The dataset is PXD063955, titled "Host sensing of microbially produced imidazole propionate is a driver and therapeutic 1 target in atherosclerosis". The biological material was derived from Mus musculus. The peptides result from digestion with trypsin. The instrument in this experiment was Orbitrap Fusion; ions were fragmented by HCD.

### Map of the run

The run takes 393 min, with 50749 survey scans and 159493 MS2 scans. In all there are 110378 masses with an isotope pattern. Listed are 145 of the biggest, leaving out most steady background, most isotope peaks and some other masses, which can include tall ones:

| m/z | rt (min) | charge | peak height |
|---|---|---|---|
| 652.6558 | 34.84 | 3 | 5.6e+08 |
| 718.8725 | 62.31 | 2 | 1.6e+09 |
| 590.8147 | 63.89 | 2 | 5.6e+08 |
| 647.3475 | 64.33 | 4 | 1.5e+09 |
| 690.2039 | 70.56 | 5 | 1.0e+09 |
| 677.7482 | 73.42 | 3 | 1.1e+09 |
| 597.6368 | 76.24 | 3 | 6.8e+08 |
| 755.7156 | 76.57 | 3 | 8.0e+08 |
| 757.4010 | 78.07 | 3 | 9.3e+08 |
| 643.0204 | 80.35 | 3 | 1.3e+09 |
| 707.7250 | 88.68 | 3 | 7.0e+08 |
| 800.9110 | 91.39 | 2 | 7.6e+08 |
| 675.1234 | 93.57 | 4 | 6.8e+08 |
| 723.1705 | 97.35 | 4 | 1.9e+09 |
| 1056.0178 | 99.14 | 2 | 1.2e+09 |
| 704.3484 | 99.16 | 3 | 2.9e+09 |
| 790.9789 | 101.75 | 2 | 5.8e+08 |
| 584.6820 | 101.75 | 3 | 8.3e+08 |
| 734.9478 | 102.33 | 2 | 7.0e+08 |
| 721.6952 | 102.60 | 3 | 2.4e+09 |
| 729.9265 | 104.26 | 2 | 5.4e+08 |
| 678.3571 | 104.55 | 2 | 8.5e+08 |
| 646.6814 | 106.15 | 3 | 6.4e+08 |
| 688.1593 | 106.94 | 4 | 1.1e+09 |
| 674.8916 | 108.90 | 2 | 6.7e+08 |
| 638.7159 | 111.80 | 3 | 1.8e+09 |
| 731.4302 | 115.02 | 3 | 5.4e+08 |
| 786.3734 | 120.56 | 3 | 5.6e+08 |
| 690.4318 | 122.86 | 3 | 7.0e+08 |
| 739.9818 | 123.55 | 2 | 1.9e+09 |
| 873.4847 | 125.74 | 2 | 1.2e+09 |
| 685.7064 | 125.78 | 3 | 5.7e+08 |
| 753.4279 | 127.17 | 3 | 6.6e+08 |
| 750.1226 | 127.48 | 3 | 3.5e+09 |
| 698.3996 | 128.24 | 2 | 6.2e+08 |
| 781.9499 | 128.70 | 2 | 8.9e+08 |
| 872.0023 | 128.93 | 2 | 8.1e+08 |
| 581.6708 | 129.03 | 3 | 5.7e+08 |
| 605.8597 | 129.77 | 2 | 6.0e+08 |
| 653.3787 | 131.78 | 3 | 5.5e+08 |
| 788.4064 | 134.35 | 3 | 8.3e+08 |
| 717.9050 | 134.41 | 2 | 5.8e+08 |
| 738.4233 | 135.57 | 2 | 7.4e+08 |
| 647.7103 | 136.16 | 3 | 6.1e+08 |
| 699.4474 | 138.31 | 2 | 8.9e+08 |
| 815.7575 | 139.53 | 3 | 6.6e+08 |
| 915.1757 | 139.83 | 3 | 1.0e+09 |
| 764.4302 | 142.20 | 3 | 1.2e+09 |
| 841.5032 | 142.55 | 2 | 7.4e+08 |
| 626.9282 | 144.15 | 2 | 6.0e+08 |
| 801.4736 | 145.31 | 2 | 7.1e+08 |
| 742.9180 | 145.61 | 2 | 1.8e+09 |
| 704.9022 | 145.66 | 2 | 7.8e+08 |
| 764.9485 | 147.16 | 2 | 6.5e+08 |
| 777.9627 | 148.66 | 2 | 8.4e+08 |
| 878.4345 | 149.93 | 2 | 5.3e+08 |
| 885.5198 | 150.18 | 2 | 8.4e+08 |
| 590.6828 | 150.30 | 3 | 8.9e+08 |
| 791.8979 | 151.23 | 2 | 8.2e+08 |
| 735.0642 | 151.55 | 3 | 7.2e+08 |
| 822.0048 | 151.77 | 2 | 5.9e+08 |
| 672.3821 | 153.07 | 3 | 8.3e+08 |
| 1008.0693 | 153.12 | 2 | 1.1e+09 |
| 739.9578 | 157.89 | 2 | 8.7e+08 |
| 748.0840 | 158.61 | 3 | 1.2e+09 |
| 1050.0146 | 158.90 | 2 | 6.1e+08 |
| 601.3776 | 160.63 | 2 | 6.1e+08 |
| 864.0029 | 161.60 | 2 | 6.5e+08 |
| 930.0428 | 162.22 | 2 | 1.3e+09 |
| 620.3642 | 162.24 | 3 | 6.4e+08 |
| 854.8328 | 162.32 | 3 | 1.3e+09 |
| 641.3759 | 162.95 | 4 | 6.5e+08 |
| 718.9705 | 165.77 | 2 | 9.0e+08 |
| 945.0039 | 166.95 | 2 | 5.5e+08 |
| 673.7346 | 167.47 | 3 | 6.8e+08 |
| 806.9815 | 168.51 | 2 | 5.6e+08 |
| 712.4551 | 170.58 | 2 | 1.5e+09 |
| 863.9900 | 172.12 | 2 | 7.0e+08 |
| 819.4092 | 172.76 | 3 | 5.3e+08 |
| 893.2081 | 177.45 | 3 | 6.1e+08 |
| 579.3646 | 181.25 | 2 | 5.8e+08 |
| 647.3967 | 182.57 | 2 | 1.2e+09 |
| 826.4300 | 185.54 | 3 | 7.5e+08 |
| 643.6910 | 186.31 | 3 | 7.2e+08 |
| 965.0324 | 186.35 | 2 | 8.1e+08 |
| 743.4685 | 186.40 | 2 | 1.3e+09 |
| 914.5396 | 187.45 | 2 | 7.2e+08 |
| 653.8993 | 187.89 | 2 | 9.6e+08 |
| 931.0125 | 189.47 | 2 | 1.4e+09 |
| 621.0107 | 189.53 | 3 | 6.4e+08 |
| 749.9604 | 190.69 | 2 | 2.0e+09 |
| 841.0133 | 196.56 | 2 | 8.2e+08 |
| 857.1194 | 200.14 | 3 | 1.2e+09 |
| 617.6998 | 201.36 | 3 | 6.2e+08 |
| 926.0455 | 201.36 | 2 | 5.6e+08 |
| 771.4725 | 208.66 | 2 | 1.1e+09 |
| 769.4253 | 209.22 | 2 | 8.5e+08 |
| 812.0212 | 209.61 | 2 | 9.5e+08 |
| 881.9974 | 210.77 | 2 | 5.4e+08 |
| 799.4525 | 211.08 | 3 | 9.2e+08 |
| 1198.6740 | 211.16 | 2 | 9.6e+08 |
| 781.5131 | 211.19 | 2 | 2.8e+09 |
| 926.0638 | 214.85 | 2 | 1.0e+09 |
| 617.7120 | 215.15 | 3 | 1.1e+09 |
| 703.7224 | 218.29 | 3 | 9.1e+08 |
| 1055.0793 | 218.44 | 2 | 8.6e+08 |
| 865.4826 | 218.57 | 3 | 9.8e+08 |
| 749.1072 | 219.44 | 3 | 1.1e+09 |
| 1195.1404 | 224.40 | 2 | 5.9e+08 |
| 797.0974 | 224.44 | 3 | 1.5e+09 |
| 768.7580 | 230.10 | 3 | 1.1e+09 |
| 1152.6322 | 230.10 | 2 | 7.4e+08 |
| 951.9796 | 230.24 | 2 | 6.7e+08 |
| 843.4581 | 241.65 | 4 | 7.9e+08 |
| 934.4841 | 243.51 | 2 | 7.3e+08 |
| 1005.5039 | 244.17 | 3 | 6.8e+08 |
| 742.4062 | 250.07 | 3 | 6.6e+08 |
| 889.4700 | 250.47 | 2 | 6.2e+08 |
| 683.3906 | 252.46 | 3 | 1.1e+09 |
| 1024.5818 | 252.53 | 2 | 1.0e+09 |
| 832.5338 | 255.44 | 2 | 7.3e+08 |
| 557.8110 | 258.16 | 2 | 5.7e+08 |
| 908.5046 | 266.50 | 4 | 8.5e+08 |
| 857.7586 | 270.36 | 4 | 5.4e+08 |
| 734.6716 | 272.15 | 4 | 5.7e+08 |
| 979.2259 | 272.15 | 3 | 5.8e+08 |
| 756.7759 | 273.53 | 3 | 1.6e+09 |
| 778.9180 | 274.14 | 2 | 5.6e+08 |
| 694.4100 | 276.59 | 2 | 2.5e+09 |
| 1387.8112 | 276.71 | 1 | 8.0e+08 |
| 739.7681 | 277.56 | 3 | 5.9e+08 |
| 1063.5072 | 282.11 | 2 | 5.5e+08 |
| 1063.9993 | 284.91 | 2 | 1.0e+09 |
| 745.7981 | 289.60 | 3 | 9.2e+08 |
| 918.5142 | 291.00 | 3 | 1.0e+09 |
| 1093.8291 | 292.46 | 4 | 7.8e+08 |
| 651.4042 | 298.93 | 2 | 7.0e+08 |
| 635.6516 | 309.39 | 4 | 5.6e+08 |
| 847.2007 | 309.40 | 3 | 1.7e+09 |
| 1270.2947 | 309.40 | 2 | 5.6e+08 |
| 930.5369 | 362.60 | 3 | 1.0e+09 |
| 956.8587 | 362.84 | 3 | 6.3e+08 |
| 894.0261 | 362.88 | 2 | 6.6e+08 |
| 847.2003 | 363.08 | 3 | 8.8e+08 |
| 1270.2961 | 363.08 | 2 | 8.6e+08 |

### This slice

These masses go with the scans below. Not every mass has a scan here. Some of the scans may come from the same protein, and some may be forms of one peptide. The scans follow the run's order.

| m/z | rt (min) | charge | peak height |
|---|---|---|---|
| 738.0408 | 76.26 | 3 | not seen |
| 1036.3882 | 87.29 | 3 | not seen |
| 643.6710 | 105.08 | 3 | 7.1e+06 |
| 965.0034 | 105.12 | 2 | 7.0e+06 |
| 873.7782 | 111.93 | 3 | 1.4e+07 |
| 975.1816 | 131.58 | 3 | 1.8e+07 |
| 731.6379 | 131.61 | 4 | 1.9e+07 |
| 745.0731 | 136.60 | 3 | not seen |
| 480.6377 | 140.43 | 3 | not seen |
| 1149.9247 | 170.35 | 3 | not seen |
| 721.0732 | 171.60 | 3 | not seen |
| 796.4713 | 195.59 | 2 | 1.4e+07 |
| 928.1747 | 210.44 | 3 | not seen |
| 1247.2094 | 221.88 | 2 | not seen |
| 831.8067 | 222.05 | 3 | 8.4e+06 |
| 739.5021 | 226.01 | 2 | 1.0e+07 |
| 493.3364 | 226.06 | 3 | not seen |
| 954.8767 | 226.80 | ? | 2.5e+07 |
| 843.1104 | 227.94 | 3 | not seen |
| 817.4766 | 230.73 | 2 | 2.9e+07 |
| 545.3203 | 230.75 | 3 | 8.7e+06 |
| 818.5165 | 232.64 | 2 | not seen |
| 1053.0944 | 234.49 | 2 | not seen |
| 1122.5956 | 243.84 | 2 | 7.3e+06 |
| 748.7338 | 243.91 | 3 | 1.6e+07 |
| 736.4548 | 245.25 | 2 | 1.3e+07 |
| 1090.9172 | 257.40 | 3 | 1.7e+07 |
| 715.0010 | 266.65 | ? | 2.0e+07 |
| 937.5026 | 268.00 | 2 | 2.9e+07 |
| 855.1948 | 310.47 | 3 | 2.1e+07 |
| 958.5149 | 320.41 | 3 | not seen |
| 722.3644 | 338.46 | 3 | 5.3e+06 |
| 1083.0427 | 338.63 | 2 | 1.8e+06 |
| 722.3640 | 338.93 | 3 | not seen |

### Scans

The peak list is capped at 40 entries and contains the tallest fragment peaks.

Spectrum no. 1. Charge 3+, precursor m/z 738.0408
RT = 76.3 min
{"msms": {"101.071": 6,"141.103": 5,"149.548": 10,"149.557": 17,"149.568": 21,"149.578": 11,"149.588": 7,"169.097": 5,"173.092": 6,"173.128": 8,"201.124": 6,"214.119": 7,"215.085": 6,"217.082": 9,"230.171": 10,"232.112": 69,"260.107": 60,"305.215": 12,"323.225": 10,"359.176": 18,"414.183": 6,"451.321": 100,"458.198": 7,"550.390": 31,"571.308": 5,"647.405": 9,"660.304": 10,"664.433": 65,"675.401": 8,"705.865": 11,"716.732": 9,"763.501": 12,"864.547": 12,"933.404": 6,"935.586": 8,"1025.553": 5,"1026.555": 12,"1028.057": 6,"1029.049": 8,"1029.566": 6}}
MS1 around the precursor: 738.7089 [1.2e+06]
Interpretation: C[Carbamidomethyl]VVTAEDGTQSEATVNVK[TMTpro]
Match confidence: 99%
Assigned peaks:
- y1, 451.321
- a2, 232.112
- y3, 664.433
- b2, 260.107
- y2, 550.390
- b3, 359.176
- y5, 864.547
- y4, 763.501
- y17++, 1026.555
- intact tag, 305.215
- b6, 660.304
- y3-NH3, 647.405
- int. SE, 217.082
- y6, 935.586
- int. VT-CO, 173.128
- int. VN, 214.119
- immonium Q, 101.071
- int. VT, 201.124
- int. TA, 173.092
- b9, 933.404

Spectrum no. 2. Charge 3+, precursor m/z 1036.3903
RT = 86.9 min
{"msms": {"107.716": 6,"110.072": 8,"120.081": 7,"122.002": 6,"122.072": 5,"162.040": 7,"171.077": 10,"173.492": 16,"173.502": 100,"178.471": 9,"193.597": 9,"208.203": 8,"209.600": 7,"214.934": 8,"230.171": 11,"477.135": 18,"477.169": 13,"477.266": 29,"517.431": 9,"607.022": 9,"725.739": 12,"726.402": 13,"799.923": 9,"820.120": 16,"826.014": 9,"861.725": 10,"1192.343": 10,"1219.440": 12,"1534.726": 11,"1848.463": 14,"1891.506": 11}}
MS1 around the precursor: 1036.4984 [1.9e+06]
Interpretation: unassigned

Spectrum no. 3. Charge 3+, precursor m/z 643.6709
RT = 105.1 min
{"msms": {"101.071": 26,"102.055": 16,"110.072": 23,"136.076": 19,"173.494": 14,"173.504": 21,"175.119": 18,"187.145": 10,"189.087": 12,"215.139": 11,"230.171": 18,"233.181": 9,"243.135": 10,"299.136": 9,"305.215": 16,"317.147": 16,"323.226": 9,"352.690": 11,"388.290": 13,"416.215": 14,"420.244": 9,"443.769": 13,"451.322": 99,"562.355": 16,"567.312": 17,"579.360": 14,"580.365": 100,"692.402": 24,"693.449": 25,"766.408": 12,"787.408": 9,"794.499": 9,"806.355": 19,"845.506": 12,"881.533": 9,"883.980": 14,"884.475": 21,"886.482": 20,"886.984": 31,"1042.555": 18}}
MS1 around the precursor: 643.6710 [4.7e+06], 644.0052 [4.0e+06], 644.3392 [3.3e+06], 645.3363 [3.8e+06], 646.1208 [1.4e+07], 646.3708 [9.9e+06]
Interpretation: TSQVTSSDLESTLEK[TMTpro]
Match confidence: 99%
Assigned peaks:
- y2, 580.365
- y1, 451.322
- immonium Q, 101.071
- y3, 693.449
- b8, 806.355
- y2-H2O, 562.355
- intact tag, 305.215
- b3, 317.147
- immonium E, 102.055
- b4, 416.215
- b2, 189.087
- int. TL, 215.139
- int. TL-CO, 187.145
- int. LE, 243.135
- b3-H2O, 299.136
- y4, 794.499
- y5, 881.533

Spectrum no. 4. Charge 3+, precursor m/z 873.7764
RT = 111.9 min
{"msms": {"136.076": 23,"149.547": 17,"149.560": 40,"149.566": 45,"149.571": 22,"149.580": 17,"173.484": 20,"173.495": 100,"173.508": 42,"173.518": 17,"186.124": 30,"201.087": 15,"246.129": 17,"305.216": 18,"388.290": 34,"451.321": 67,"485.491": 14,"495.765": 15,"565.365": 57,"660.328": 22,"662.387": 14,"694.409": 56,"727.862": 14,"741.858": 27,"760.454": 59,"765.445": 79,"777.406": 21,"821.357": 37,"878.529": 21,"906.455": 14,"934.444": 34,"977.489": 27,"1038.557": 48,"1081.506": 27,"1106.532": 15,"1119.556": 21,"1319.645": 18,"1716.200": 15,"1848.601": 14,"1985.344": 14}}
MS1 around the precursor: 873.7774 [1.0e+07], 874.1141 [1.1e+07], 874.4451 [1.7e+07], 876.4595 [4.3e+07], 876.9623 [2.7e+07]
Interpretation: NVDK[TMTpro]NDEAEYVC[Carbamidomethyl]IAENK[TMTpro]
Match confidence: 99%
Assigned peaks:
- y4, 765.445
- y1, 451.321
- y2, 565.365
- y3, 694.409
- y6, 1038.557
- a2, 186.124
- b10++, 741.858
- immonium Y, 136.076
- b9++, 660.328
- int. DK[TMTpro]ND, 777.406
- y5, 878.529
- b7, 1119.556
- intact tag, 305.216
- b9, 1319.645
- int. EA, 201.087
- b6++, 495.765

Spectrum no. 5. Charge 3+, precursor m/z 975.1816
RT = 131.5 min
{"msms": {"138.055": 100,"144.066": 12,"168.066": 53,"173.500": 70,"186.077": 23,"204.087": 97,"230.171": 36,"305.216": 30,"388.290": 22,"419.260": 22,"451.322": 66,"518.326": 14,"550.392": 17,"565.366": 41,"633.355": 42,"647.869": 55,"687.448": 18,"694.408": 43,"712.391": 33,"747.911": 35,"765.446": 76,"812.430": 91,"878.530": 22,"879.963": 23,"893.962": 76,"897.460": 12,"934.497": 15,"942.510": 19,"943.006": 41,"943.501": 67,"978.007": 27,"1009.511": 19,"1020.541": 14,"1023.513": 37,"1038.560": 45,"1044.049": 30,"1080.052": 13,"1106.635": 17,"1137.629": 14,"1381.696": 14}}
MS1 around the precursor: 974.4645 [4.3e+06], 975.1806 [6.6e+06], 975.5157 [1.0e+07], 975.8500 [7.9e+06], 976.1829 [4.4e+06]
Compared with scan 4, this peptide measures about 304.22 Da heavier. Shared peaks include that scan's y1, y2, y3, y4, y5 and y6. Shifted by that mass, divided by the ion's charge: scan 4's b6++ to 647.869, b9++ to 812.430, b10++ to 893.962.
Interpretation: [TMTpro]-NVDK[TMTpro]NDEAEYVC[Carbamidomethyl]IAENK[TMTpro]
Match confidence: 99%
Assigned peaks:
- b9++, 812.430
- b10++, 893.962
- y4, 765.446
- b11++, 943.501
- y1, 451.322
- b6++, 647.869
- y6, 1038.560
- y3, 694.408
- b3, 633.355
- y2, 565.366
- b12++, 1023.513
- b8++, 747.911
- b7++, 712.391
- intact tag, 305.216
- b1, 419.260
- y5, 878.530
- b11-H2O++, 934.497
- y7, 1137.629
- b2, 518.326
- b13++, 1080.052

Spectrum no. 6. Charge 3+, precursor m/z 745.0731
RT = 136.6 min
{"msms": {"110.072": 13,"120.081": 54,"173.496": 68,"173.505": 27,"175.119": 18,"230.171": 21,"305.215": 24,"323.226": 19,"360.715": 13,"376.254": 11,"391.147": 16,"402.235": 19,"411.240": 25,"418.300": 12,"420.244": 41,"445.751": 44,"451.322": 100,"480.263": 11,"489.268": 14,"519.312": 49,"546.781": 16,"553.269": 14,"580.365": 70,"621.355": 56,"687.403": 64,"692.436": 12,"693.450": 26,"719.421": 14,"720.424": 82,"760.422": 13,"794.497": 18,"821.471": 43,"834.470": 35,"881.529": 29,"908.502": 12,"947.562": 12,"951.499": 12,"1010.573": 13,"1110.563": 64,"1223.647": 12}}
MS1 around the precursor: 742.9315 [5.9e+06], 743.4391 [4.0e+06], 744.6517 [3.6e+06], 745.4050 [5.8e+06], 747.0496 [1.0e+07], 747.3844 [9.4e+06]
Compared with scan 3, this peptide measures about 304.21 Da heavier. Recurring here: that scan's y1, y2, y3, y4 and y5. Shifted by that mass: that scan's b3 to 621.355, b4 to 720.424, b8 to 1110.563.
Interpretation: [TMTpro]-TSQVTSSDLESTLEK[TMTpro]
Match confidence: 99%
Assigned peaks:
- y1, 451.322
- b4, 720.424
- y2, 580.365
- b8, 1110.563
- b3, 621.355
- b5, 821.471
- y5, 881.529
- y3, 693.450
- intact tag, 305.215
- y4, 794.497
- int. TSSD, 391.147
- y6, 1010.573
- b9, 1223.647
- b6, 908.502

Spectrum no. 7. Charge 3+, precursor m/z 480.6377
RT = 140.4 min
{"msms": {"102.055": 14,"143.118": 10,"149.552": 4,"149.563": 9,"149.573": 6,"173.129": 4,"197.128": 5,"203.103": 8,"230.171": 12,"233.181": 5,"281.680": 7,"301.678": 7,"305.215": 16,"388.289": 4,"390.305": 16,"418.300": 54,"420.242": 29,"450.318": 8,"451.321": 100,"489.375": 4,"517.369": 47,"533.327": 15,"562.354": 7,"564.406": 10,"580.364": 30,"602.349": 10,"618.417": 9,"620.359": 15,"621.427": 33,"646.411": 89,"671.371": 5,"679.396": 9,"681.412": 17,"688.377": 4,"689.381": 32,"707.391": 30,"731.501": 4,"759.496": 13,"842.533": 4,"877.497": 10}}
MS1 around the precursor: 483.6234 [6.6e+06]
Interpretation: [TMTpro]-LVELTEK[TMTpro]
Match confidence: 99%
Assigned peaks:
- y1, 451.321
- b3, 646.411
- b1, 418.300
- b2, 517.369
- y2, 580.364
- y3, 681.412
- intact tag, 305.215
- a1, 390.305
- immonium E, 102.055
- b4, 759.496
- a3, 618.417
- y2-H2O, 562.354
- y2-H2O++, 281.680
- a2, 489.375
- b5-H2O, 842.533
- a4, 731.501

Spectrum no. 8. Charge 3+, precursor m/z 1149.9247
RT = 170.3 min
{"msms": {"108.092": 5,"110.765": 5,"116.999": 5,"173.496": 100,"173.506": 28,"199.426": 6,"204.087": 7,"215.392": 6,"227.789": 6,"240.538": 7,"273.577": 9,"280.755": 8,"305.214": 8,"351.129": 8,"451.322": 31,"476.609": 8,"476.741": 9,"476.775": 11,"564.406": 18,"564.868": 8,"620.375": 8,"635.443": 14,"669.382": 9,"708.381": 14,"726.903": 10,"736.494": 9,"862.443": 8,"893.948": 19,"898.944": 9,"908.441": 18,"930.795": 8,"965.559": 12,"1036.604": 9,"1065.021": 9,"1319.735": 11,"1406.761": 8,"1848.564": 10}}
Interpretation: [TMTpro]-K[TMTpro]LEENDDDSC[Carbamidomethyl]LNSPWADNTALK[TMTpro]
Match confidence: 90%
Assigned peaks:
- y1, 451.322
- y2, 564.406
- y3, 635.443
- y6, 965.559
- y9, 1319.735
- b7++, 726.903
- y4, 736.494
- b13++, 1065.021
- b6++, 669.382
- b10-H2O++, 898.944
- y7, 1036.604
- y10, 1406.761
- intact tag, 305.214

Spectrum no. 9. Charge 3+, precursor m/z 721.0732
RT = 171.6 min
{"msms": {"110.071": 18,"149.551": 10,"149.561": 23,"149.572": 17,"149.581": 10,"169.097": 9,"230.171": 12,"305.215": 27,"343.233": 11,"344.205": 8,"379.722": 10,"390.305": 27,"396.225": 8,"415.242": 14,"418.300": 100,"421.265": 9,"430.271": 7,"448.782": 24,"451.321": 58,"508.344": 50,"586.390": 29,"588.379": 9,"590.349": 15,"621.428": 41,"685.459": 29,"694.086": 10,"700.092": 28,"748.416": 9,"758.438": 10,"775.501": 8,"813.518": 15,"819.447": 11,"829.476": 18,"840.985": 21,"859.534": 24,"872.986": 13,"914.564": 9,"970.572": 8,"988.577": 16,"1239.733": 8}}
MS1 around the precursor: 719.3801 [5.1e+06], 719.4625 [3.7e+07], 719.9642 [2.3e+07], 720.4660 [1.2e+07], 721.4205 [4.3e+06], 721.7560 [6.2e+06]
Interpretation: [TMTpro]-GDLPAALEASIAC[Carbamidomethyl]HK[TMTpro]
Match confidence: 90%
Assigned peaks:
- y1, 451.321
- intact tag, 305.215
- immonium H, 110.071
- b6, 829.476
- b3, 590.349
- y4, 819.447
- b5, 758.438
- y2, 588.379
- y3, 748.416

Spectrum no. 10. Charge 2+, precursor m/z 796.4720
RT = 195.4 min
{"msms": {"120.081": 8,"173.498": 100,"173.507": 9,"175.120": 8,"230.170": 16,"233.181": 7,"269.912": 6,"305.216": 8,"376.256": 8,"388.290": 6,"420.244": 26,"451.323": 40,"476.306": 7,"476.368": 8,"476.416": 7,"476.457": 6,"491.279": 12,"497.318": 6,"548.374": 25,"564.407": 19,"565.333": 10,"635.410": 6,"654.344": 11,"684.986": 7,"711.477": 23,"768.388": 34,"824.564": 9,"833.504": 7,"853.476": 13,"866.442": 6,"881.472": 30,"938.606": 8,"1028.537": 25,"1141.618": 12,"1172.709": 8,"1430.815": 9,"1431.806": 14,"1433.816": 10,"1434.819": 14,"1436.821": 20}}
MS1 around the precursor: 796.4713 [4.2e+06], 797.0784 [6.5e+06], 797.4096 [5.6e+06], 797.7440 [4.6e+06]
Interpretation: [TMTpro]-DAYNIFLK[TMTpro]
Match confidence: 99%
Assigned peaks:
- y1, 451.323
- b4, 768.388
- b5, 881.472
- b1, 420.244
- b6, 1028.537
- y3, 711.477
- y2, 564.407
- a5, 853.476
- b7, 1141.618
- b2, 491.279
- b3, 654.344
- y4, 824.564
- immonium F, 120.081
- y7, 1172.709
- y5, 938.606
- intact tag, 305.216

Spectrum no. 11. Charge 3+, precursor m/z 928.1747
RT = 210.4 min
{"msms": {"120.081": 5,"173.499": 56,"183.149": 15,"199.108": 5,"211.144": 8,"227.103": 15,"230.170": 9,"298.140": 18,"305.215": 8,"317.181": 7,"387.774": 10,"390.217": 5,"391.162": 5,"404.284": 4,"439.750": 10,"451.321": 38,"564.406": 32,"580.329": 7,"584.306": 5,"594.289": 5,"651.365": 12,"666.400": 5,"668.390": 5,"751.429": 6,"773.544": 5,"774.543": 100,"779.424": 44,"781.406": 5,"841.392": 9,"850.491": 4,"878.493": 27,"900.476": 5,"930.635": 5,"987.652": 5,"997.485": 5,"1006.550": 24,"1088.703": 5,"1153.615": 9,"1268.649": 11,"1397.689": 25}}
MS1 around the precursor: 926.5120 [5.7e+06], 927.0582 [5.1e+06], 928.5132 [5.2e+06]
Interpretation: [TMTpro]-SSTAQVQFDEPEATGGVPILK[TMTpro]
Match confidence: 99%
Assigned peaks:
- y4, 774.543
- b5, 779.424
- y1, 451.321
- y2, 564.406
- b6, 878.493
- b10, 1397.689
- b7, 1006.550
- int. PEA, 298.140
- int. EP, 227.103
- int. PI-CO, 183.149
- b4, 651.365
- b9, 1268.649
- y4++, 387.774
- b8, 1153.615
- intact tag, 305.215
- int. PI, 211.144
- b3, 580.329
- a5, 751.429
- y6, 930.635
- y8, 1088.703
- int. EP-CO, 199.108
- y7, 987.652
- immonium F, 120.081
- int. QFD, 391.162

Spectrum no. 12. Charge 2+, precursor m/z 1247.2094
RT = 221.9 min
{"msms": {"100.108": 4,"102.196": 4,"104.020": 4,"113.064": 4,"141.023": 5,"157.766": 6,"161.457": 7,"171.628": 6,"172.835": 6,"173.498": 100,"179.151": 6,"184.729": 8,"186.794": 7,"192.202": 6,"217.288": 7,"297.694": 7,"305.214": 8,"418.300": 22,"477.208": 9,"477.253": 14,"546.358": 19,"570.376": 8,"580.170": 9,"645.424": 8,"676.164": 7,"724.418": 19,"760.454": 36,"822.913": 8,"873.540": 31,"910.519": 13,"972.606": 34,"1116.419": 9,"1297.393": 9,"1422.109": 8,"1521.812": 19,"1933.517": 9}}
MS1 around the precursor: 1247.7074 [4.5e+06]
Interpretation: [TMTpro]-LQVDIVPSQGEISVGESK[TMTpro]
Match confidence: 90%
Assigned peaks:
- b4, 760.454
- b6, 972.606
- b5, 873.540
- b1, 418.300
- y12, 1521.812
- y4, 724.418
- b2, 546.358
- y6, 910.519
- b3, 645.424
- intact tag, 305.214

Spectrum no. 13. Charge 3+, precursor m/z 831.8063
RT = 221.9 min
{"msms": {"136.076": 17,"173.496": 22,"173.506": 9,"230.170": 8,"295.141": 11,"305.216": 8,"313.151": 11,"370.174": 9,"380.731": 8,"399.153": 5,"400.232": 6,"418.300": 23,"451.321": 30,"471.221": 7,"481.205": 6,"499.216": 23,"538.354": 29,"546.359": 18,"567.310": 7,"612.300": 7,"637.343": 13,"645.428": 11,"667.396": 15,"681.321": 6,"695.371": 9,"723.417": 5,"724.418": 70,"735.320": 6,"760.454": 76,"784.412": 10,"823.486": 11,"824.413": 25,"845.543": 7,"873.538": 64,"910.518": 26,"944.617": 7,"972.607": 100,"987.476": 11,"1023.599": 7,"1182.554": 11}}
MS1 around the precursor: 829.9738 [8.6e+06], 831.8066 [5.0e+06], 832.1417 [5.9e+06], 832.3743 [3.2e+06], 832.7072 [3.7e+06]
Same neutral mass as scan 12, at another charge and at about the same time. The peaks in common include scan 12's b1, b2, b3, b4, b5, b6, y4 and y6.
Interpretation: [TMTpro]-LQVDIVPSQGEISVGESK[TMTpro]
Match confidence: 99%
Assigned peaks:
- b6, 972.607
- b4, 760.454
- y4, 724.418
- b5, 873.538
- y1, 451.321
- y2, 538.354
- y6, 910.518
- b1, 418.300
- int. PSQGE, 499.216
- b2, 546.359
- y3, 667.396
- y5, 823.486
- b3, 645.428
- int. PSQ, 313.151
- int. PSQ-H2O, 295.141
- int. PSQG, 370.174
- intact tag, 305.216
- a6, 944.617
- a5, 845.543
- int. PSQGEI, 612.300
- y7, 1023.599

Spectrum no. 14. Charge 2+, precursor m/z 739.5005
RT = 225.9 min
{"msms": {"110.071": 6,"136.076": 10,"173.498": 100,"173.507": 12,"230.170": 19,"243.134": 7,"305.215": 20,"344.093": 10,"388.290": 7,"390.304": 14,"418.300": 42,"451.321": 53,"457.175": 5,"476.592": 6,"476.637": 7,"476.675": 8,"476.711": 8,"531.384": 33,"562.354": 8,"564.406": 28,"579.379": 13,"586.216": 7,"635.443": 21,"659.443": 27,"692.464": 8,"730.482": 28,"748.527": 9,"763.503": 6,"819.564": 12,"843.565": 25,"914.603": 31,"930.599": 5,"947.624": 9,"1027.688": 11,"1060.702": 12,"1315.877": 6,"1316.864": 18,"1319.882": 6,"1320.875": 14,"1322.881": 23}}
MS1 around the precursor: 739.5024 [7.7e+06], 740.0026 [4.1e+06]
Interpretation: [TMTpro]-LIQALALK[TMTpro]
Match confidence: 99%
Assigned peaks:
- y1, 451.321
- b1, 418.300
- b2, 531.384
- b6, 914.603
- b4, 730.482
- y2, 564.406
- b3, 659.443
- b5, 843.565
- y3, 635.443
- intact tag, 305.215
- a1, 390.304
- y7, 1060.702
- y5, 819.564
- b7, 1027.688
- y6, 947.624
- y4, 748.527
- y6-NH3, 930.599

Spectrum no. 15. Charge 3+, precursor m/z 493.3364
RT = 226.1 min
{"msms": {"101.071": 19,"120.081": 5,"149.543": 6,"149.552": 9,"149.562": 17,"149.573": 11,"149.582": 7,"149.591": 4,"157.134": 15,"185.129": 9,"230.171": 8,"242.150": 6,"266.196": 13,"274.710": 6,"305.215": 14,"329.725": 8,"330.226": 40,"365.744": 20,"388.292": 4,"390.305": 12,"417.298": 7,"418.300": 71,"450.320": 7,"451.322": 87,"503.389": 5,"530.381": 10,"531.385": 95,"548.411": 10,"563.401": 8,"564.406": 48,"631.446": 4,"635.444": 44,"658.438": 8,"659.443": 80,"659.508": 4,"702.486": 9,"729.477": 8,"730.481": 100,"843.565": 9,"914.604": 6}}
Same neutral mass as scan 14, in a different charge state and at about the same time. Recurring here: scan 14's b2, b3, b4, b5, b6, y1, y2 and y3.
Interpretation: [TMTpro]-LIQALALK[TMTpro]
Match confidence: 99%
Assigned peaks:
- b4, 730.481
- b2, 531.385
- y1, 451.322
- b3, 659.443
- b1, 418.300
- y2, 564.406
- y3, 635.444
- immonium Q, 101.071
- int. AL-CO, 157.134
- intact tag, 305.215
- a1, 390.305
- b5, 843.565
- int. AL, 185.129
- a4, 702.486
- int. IQ, 242.150
- b6, 914.604
- a2, 503.389
- a3, 631.446

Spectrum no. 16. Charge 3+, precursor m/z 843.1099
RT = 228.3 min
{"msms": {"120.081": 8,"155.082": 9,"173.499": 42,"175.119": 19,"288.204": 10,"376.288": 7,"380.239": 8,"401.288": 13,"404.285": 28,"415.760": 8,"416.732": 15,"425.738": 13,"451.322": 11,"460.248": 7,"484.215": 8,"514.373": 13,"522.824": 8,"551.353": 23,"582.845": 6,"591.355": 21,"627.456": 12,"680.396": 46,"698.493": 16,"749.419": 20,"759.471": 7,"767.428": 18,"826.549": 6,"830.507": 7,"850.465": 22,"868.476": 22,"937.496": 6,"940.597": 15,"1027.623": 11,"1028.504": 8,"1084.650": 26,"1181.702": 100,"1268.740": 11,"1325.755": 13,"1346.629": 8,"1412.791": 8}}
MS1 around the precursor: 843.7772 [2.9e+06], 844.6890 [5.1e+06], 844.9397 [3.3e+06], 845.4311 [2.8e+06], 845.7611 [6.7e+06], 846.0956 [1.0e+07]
Interpretation: [TMTpro]-VFESTC[Carbamidomethyl]SSGSPGSNQALLLLR
Match confidence: 99%
Assigned peaks:
- y11, 1181.702
- b3, 680.396
- b1, 404.285
- y10, 1084.650
- b2, 551.353
- b5-H2O, 850.465
- b5, 868.476
- y11++, 591.355
- b4-H2O, 749.419
- y1, 175.119
- b4, 767.428
- y6, 698.493
- y8, 940.597
- y4, 514.373
- y13, 1325.755
- y3, 401.288
- y5, 627.456
- y12, 1268.740
- y9, 1027.623
- y2, 288.204
- int. PG, 155.082
- int. PGSNQ, 484.215
- b6, 1028.504
- b10, 1346.629
- immonium F, 120.081
- y14, 1412.791
- a1, 376.288
- y7, 826.549
- y11-NH3++, 582.845

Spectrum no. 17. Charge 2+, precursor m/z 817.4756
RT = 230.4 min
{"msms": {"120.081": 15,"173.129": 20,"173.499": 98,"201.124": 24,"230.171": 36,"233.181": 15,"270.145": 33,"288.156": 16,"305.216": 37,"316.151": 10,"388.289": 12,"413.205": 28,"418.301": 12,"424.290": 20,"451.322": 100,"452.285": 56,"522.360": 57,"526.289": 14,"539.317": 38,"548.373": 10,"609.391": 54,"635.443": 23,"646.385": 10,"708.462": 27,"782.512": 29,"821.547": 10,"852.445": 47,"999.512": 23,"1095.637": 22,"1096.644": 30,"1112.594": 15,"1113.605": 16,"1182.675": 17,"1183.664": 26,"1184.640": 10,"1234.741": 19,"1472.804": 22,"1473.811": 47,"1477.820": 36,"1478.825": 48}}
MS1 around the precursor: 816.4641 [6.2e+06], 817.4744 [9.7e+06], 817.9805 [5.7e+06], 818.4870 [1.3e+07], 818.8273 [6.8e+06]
Interpretation: [TMTpro]-FSPTDFLAK[TMTpro]
Match confidence: 99%
Assigned peaks:
- y1, 451.322
- y2, 522.360
- b1, 452.285
- b5, 852.445
- b2, 539.317
- intact tag, 305.216
- y4, 782.512
- b6, 999.512
- y3, 635.443
- y7, 1095.637
- a1, 424.290
- y8, 1182.675
- b7 isotope, 1113.605
- b7, 1112.594
- immonium F, 120.081

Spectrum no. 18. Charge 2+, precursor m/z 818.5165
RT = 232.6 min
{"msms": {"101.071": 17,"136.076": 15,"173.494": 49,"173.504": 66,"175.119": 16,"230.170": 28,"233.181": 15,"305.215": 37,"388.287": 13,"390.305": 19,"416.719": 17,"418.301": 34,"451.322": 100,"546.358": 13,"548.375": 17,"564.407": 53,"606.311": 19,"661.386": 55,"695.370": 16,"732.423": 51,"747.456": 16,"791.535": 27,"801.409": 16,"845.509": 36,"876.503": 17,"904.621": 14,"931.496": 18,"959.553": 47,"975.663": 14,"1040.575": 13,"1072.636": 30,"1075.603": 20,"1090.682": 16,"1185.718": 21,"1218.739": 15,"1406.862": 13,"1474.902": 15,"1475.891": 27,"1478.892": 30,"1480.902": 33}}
Interpretation: [TMTpro]-LQDAINILK[TMTpro]
Match confidence: 99%
Assigned peaks:
- y1, 451.322
- b3, 661.386
- y2, 564.407
- b4, 732.423
- b6, 959.553
- intact tag, 305.215
- b5, 845.509
- b1, 418.301
- b7, 1072.636
- y4, 791.535
- b8, 1185.718
- a1, 390.305
- immonium Q, 101.071
- y7, 1090.682
- y8, 1218.739
- y5, 904.621
- y6, 975.663
- b2, 546.358

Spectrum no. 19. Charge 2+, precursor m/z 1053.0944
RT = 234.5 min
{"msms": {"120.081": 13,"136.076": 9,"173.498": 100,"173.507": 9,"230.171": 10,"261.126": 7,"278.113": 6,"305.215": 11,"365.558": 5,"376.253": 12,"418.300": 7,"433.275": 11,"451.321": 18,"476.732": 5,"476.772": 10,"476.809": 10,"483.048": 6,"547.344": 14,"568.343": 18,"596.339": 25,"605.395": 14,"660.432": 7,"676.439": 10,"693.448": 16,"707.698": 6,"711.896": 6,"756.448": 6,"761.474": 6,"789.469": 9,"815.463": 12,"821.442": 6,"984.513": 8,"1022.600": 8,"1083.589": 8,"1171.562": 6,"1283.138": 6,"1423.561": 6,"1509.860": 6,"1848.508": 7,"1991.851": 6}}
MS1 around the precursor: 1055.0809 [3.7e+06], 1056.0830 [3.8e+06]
Interpretation: [TMTpro]-AGYPQYVSEILEK[TMTpro]
Match confidence: 99%
Assigned peaks:
- b3, 596.339
- y1, 451.321
- a3, 568.343
- y3, 693.448
- b1, 376.253
- b2, 433.275
- intact tag, 305.215
- immonium Y, 136.076
- y6, 1022.600
- b6, 984.513
- b7, 1083.589
- y10, 1509.860
- b5, 821.442

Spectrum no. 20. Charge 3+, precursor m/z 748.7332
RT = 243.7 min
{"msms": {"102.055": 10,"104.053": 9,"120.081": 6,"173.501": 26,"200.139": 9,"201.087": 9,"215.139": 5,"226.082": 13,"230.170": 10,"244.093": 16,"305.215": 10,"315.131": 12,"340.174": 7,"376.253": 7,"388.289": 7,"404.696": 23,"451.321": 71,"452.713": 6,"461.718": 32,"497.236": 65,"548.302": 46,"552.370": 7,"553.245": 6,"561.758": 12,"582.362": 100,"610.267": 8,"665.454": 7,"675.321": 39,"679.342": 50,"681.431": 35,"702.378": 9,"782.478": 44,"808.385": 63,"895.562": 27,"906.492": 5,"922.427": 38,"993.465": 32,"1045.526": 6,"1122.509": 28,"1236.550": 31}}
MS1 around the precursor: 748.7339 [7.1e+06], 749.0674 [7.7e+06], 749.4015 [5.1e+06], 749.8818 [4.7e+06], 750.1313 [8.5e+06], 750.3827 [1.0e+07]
Interpretation: [TMTpro]-AGDMENAENILTVMK[TMTpro]
Match confidence: 99%
Assigned peaks:
- y2, 582.362
- y1, 451.321
- b5, 808.385
- b4, 679.342
- b3, 548.302
- y4, 782.478
- b6, 922.427
- y3, 681.431
- b7, 993.465
- b9, 1236.550
- b8, 1122.509
- y5, 895.562
- int. EN, 244.093
- int. EN-H2O, 226.082
- int. ENA, 315.131
- immonium E, 102.055
- intact tag, 305.215
- int. AE, 201.087
- immonium M, 104.053
- b1, 376.253
- int. LT, 215.139

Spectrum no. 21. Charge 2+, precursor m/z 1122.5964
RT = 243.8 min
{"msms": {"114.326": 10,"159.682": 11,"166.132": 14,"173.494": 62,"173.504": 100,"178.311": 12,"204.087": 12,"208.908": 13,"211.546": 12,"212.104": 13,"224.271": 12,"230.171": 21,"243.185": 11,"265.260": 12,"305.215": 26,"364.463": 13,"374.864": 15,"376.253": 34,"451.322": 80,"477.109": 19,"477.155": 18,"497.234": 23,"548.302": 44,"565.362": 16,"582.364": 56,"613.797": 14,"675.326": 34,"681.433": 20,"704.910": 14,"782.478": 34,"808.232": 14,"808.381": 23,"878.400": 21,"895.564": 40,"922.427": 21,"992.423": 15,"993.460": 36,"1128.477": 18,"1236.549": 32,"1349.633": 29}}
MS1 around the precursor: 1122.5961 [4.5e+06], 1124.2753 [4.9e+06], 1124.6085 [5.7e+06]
Same neutral mass as scan 20, in a different charge state and at about the same time. Shared peaks include that scan's b6, b7, b9, y1, y2, y3, y4 and y5.
Interpretation: [TMTpro]-AGDMENAENILTVMK[TMTpro]
Match confidence: 99%
Assigned peaks:
- y1, 451.322
- y2, 582.364
- b3, 548.302
- y5, 895.564
- b7, 993.460
- b1, 376.253
- y4, 782.478
- b9, 1236.549
- b10, 1349.633
- intact tag, 305.215
- b5, 808.381
- b6, 922.427
- y3, 681.433

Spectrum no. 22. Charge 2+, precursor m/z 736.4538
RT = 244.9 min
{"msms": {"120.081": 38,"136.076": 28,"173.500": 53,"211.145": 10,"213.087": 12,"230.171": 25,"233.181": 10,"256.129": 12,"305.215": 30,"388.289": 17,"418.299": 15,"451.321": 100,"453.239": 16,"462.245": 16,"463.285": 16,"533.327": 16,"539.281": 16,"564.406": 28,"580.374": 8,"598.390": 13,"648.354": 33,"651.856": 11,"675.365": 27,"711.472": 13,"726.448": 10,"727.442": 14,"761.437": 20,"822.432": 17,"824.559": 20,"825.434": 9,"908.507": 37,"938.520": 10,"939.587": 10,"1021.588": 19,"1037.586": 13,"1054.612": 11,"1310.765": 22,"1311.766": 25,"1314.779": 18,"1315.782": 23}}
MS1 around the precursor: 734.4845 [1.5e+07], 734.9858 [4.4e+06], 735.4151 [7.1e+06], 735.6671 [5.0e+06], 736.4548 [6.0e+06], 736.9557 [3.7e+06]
Interpretation: [TMTpro]-LDDLFLK[TMTpro]
Match confidence: 99%
Assigned peaks:
- y1, 451.321
- immonium F, 120.081
- b5, 908.507
- b3, 648.354
- intact tag, 305.215
- y2, 564.406
- y4, 824.559
- b4, 761.437
- b6, 1021.588
- b2, 533.327
- b1, 418.299
- y3, 711.472
- y6-NH3, 1037.586
- y6, 1054.612
- y5, 939.587

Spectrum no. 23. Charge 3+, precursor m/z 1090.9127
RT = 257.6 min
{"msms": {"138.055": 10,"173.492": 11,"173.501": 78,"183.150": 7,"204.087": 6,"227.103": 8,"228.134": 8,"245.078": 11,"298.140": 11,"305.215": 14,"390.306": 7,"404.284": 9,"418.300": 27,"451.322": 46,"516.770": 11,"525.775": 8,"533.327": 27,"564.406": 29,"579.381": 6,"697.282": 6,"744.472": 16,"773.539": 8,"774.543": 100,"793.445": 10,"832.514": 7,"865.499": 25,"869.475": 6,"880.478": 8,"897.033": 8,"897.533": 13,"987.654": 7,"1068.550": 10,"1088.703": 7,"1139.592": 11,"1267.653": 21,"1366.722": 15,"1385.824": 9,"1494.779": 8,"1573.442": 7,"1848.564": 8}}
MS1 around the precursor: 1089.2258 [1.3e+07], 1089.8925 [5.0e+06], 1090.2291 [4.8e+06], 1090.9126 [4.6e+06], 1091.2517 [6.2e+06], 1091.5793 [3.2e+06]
Relative to scan 11, this peptide measures about 488.21 Da heavier. Shared peaks include scan 11's y1, y2, y4, y7 and y8. Shifted by that mass: scan 11's b3 to 1068.550 (b7 here), b4 to 1139.592 (b8 here), b5 to 1267.653 (b9 here), b6 to 1366.722 (b10 here), b7 to 1494.779 (b11 here).
Interpretation: [TMTpro]-VEPYSSTAQVQFDEPEATGGVPILK[TMTpro]
Match confidence: 99%
Assigned peaks:
- y4, 774.543
- y1, 451.322
- y2, 564.406
- b2, 533.327
- b9, 1267.653
- b10, 1366.722
- intact tag, 305.215
- int. PEA, 298.140
- b8, 1139.592
- int. DE, 245.078
- b4, 793.445
- b7, 1068.550
- b1, 404.284
- y11, 1385.824
- b11, 1494.779
- int. QV, 228.134
- b5, 880.478
- int. EP, 227.103
- y7, 987.654
- y8, 1088.703

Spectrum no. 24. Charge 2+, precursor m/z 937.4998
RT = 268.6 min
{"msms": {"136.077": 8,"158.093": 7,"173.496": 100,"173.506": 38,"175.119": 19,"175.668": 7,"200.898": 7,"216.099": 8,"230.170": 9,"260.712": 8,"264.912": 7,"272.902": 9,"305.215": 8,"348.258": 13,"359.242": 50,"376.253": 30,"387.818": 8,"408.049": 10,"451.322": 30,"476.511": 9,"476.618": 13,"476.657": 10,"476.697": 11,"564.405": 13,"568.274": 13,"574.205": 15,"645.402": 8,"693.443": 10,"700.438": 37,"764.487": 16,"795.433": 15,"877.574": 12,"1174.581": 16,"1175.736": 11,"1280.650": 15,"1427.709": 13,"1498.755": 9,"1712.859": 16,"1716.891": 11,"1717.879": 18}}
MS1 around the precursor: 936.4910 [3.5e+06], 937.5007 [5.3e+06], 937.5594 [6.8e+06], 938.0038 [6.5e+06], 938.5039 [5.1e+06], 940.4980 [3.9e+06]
Interpretation: not identified

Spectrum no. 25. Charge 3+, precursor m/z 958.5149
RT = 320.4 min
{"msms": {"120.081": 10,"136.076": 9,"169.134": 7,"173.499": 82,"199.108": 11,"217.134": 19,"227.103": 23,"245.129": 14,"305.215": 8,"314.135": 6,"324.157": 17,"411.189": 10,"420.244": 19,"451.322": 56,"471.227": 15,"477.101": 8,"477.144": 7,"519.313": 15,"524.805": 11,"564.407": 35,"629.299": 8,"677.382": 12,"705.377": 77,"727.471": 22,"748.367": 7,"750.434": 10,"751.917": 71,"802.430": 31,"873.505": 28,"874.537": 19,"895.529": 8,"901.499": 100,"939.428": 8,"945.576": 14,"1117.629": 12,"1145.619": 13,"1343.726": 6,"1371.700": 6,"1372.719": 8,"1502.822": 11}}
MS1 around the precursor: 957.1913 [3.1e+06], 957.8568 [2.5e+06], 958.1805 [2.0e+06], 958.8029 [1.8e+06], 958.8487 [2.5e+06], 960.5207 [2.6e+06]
Interpretation: [TMTpro]-DVGEPVPFPEPPESFAFYIK[TMTpro]
Match confidence: 99%
Assigned peaks:
- b6, 901.499
- b4, 705.377
- y10++, 751.917
- y1, 451.322
- y2, 564.407
- b5, 802.430
- a6, 873.505
- int. EP, 227.103
- y3, 727.471
- b1, 420.244
- int. PF-CO, 217.134
- y4, 874.537
- int. PEP, 324.157
- int. PFPE, 471.227
- b2, 519.313
- y5, 945.576
- int. PF, 245.129
- b8, 1145.619
- a8, 1117.629
- a4, 677.382
- y10, 1502.822
- int. EP-CO, 199.108
- immonium F, 120.081
- int. PPES, 411.189
- immonium Y, 136.076
- intact tag, 305.215
- int. PPESFA, 629.299
- int. PES, 314.135

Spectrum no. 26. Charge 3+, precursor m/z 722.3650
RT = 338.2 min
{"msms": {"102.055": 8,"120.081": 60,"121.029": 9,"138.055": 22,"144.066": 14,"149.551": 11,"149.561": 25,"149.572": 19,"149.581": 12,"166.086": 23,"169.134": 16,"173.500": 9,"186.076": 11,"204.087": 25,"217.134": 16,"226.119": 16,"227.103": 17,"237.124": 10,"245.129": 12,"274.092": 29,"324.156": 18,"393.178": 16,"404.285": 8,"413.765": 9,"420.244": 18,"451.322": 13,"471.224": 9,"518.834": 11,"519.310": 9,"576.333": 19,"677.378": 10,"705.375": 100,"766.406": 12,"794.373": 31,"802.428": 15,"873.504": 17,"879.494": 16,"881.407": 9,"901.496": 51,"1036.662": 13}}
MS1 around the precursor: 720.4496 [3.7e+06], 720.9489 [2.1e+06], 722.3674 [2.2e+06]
Compared with scan 25, this peptide measures about 708.45 Da lighter. Recurring here: that scan's b1, b2, b4, b5 and b6. Moved by the same mass: that scan's y4 to 166.086 (y1 here), y5 to 237.124 (y2 here), y10 to 794.373 (y7 here).
Interpretation: [TMTpro]-DVGEPVPFPEPPESFAF
Match confidence: 99%
Assigned peaks:
- b4, 705.375
- immonium F, 120.081
- b6, 901.496
- y7, 794.373
- y1, 166.086
- b3, 576.333
- int. PEP, 324.156
- b1, 420.244
- a6, 873.504
- int. EP, 227.103
- int. PF-CO, 217.134
- b5, 802.428
- int. PF, 245.129
- y2, 237.124
- a4, 677.378
- y4, 471.224
- b2, 519.310
- immonium E, 102.055

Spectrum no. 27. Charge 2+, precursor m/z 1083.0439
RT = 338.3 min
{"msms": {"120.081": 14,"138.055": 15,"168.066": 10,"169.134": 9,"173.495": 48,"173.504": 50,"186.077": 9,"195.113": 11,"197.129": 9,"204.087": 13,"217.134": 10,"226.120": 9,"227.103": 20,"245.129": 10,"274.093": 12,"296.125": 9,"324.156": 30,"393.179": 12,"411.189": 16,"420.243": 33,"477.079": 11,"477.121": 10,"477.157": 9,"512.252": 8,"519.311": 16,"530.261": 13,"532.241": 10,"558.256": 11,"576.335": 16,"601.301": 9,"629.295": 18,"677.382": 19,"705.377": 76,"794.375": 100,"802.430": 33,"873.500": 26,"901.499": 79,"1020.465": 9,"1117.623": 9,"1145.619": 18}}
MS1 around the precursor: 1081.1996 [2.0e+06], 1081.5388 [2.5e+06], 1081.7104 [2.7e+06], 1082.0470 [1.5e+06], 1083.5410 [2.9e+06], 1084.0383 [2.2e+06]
Same neutral mass as scan 26, in a different charge state and at about the same time. Shared peaks include that scan's b1, b2, b3, b4, b5, b6 and y7.
Interpretation: [TMTpro]-DVGEPVPFPEPPESFAF
Match confidence: 99%
Assigned peaks:
- y7, 794.375
- b6, 901.499
- b4, 705.377
- b1, 420.243
- b5, 802.430
- int. PEP, 324.156
- a6, 873.500
- int. EP, 227.103
- a4, 677.382
- b8, 1145.619
- int. PPESFA, 629.295
- b3, 576.335
- int. PPES, 411.189
- b2, 519.311
- immonium F, 120.081
- int. PPESF, 558.256
- int. PP, 195.113
- int. PF, 245.129
- int. PF-CO, 217.134
- int. PESFA, 532.241
- int. PV-CO, 169.134
- int. PV, 197.129
- a8, 1117.623
- y9, 1020.465

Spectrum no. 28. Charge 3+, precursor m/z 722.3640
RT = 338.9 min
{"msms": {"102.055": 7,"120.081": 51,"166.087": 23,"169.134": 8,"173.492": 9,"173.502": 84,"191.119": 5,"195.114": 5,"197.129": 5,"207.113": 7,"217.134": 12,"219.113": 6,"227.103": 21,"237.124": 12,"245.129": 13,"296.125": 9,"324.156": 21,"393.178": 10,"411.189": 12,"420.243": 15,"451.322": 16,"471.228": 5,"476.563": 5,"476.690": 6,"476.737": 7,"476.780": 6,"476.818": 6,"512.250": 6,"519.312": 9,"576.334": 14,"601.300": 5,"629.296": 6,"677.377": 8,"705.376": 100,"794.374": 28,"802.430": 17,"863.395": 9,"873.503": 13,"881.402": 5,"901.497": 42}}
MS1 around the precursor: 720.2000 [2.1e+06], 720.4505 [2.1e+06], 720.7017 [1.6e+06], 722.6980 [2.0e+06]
Same precursor as scan 26. The peaks in common include scan 26's b3, b4, b5, b6, y1, y2, y4 and y7.
Interpretation: [TMTpro]-DVGEPVPFPEPPESFAF
Match confidence: 99%
Assigned peaks:
- b4, 705.376
- immonium F, 120.081
- b6, 901.497
- y7, 794.374
- y1, 166.087
- int. PEP, 324.156
- int. EP, 227.103
- b5, 802.430
- b1, 420.243
- b3, 576.334
- int. PF, 245.129
- a6, 873.503
- int. PF-CO, 217.134
- y2, 237.124
- int. PPES, 411.189
- b2, 519.312
- int. PV-CO, 169.134
- a4, 677.377
- immonium E, 102.055
- int. PPESFA, 629.296
- y2-H2O, 219.113
- int. PV, 197.129
- int. PP, 195.114
- y4, 471.228

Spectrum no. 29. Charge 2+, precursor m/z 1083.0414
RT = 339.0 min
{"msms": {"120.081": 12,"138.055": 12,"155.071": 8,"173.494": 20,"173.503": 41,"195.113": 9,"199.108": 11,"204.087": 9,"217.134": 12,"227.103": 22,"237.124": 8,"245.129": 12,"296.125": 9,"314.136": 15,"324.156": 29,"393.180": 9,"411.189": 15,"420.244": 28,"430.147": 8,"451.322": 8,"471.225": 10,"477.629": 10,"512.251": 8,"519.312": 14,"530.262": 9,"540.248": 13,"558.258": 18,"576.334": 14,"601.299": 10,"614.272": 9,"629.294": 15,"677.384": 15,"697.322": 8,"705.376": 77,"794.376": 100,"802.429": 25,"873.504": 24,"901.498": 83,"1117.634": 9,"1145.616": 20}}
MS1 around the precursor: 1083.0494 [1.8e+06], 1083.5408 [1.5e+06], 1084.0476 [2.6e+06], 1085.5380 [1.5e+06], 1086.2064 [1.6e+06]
The same neutral mass as scan 28, at another charge and at about the same time. Shared peaks include scan 28's b2, b3, b4, b5, b6, y2, y4 and y7.
Interpretation: [TMTpro]-DVGEPVPFPEPPESFAF
Match confidence: 99%
Assigned peaks:
- y7, 794.376
- b6, 901.498
- b4, 705.376
- int. PEP, 324.156
- b1, 420.244
- b5, 802.429
- a6, 873.504
- int. EP, 227.103
- b8, 1145.616
- int. PPESF, 558.258
- int. PPES, 411.189
- int. PPESFA, 629.294
- a4, 677.384
- int. PES, 314.136
- b2, 519.312
- b3, 576.334
- int. PF, 245.129
- int. PF-CO, 217.134
- immonium F, 120.081
- int. EP-CO, 199.108
- y4, 471.225
- int. PES-H2O, 296.125
- int. PP, 195.113
- y2, 237.124
- y6, 697.322

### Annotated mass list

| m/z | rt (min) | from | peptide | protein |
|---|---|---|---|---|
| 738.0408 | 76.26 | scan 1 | C[Carbamidomethyl]VVTAEDGTQSEATVNVK[TMTpro] | Ncam1 |
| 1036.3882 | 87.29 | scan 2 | unknown | - |
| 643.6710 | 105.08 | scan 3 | TSQVTSSDLESTLEK[TMTpro] | Lrpprc |
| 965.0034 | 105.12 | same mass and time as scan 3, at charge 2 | TSQVTSSDLESTLEK[TMTpro] | Lrpprc |
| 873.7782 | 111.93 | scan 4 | NVDK[TMTpro]NDEAEYVC[Carbamidomethyl]IAENK[TMTpro] | Ncam1 |
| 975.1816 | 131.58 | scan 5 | [TMTpro]-NVDK[TMTpro]NDEAEYVC[Carbamidomethyl]IAENK[TMTpro] | Ncam1 |
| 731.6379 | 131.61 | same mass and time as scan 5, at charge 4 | [TMTpro]-NVDK[TMTpro]NDEAEYVC[Carbamidomethyl]IAENK[TMTpro] | Ncam1 |
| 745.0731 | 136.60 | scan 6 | [TMTpro]-TSQVTSSDLESTLEK[TMTpro] | Lrpprc |
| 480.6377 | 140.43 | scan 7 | [TMTpro]-LVELTEK[TMTpro] | Lrpprc |
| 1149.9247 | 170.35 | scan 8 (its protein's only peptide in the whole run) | [TMTpro]-K[TMTpro]LEENDDDSC[Carbamidomethyl]LNSPWADNTALK[TMTpro] | Cfap298 (rests on one peptide) |
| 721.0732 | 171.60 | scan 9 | [TMTpro]-GDLPAALEASIAC[Carbamidomethyl]HK[TMTpro] | Lrpprc |
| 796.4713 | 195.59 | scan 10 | [TMTpro]-DAYNIFLK[TMTpro] | Lrpprc |
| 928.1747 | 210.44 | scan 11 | [TMTpro]-SSTAQVQFDEPEATGGVPILK[TMTpro] | Ncam1 |
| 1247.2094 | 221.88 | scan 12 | [TMTpro]-LQVDIVPSQGEISVGESK[TMTpro] | Ncam1 |
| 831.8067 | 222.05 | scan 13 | [TMTpro]-LQVDIVPSQGEISVGESK[TMTpro] | Ncam1 |
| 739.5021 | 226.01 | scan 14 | [TMTpro]-LIQALALK[TMTpro] | Lrpprc |
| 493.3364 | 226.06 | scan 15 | [TMTpro]-LIQALALK[TMTpro] | Lrpprc |
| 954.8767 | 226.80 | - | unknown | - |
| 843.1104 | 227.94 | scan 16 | [TMTpro]-VFESTC[Carbamidomethyl]SSGSPGSNQALLLLR | Lrpprc |
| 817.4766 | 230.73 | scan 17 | [TMTpro]-FSPTDFLAK[TMTpro] | Lrpprc |
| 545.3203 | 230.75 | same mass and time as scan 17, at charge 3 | [TMTpro]-FSPTDFLAK[TMTpro] | Lrpprc |
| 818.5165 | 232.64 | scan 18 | [TMTpro]-LQDAINILK[TMTpro] | Lrpprc |
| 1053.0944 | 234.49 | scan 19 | [TMTpro]-AGYPQYVSEILEK[TMTpro] | Lrpprc |
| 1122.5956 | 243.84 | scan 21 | [TMTpro]-AGDMENAENILTVMK[TMTpro] | Lrpprc |
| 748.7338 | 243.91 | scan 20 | [TMTpro]-AGDMENAENILTVMK[TMTpro] | Lrpprc |
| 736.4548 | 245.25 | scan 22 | [TMTpro]-LDDLFLK[TMTpro] | Lrpprc |
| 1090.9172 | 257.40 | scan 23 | [TMTpro]-VEPYSSTAQVQFDEPEATGGVPILK[TMTpro] | Ncam1 |
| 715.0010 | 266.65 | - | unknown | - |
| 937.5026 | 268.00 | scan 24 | unknown | - |
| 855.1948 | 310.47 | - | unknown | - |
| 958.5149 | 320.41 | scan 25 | [TMTpro]-DVGEPVPFPEPPESFAFYIK[TMTpro] | Lrpprc |
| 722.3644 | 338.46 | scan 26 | [TMTpro]-DVGEPVPFPEPPESFAF | Lrpprc |
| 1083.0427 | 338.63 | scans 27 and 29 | [TMTpro]-DVGEPVPFPEPPESFAF | Lrpprc |
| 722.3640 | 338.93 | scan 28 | [TMTpro]-DVGEPVPFPEPPESFAF | Lrpprc |

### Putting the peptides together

- Scans 1, 4, 5, 11, 12, 13 and 23: 5 peptides of Neural cell adhesion molecule 1 (Ncam1, P13595). These scans cover residues 20-37, 96-113, 277-293 and 509-533 of its 1115 residues.
- Scans 3, 6, 7, 9, 10, 14, 15, 16, 17, 18, 19, 20, 21, 22, 25, 26, 27, 28 and 29: 13 peptides of Leucine-rich PPR motif-containing protein, mitochondrial (Lrpprc, Q6PB66). These scans cover residues 107-127, 178-186, 244-258, 314-326, 655-669, 763-771, 835-849, 941-947, 1049-1056, 1144-1151, 1349-1355 and 1363-1382 of its 1392 residues.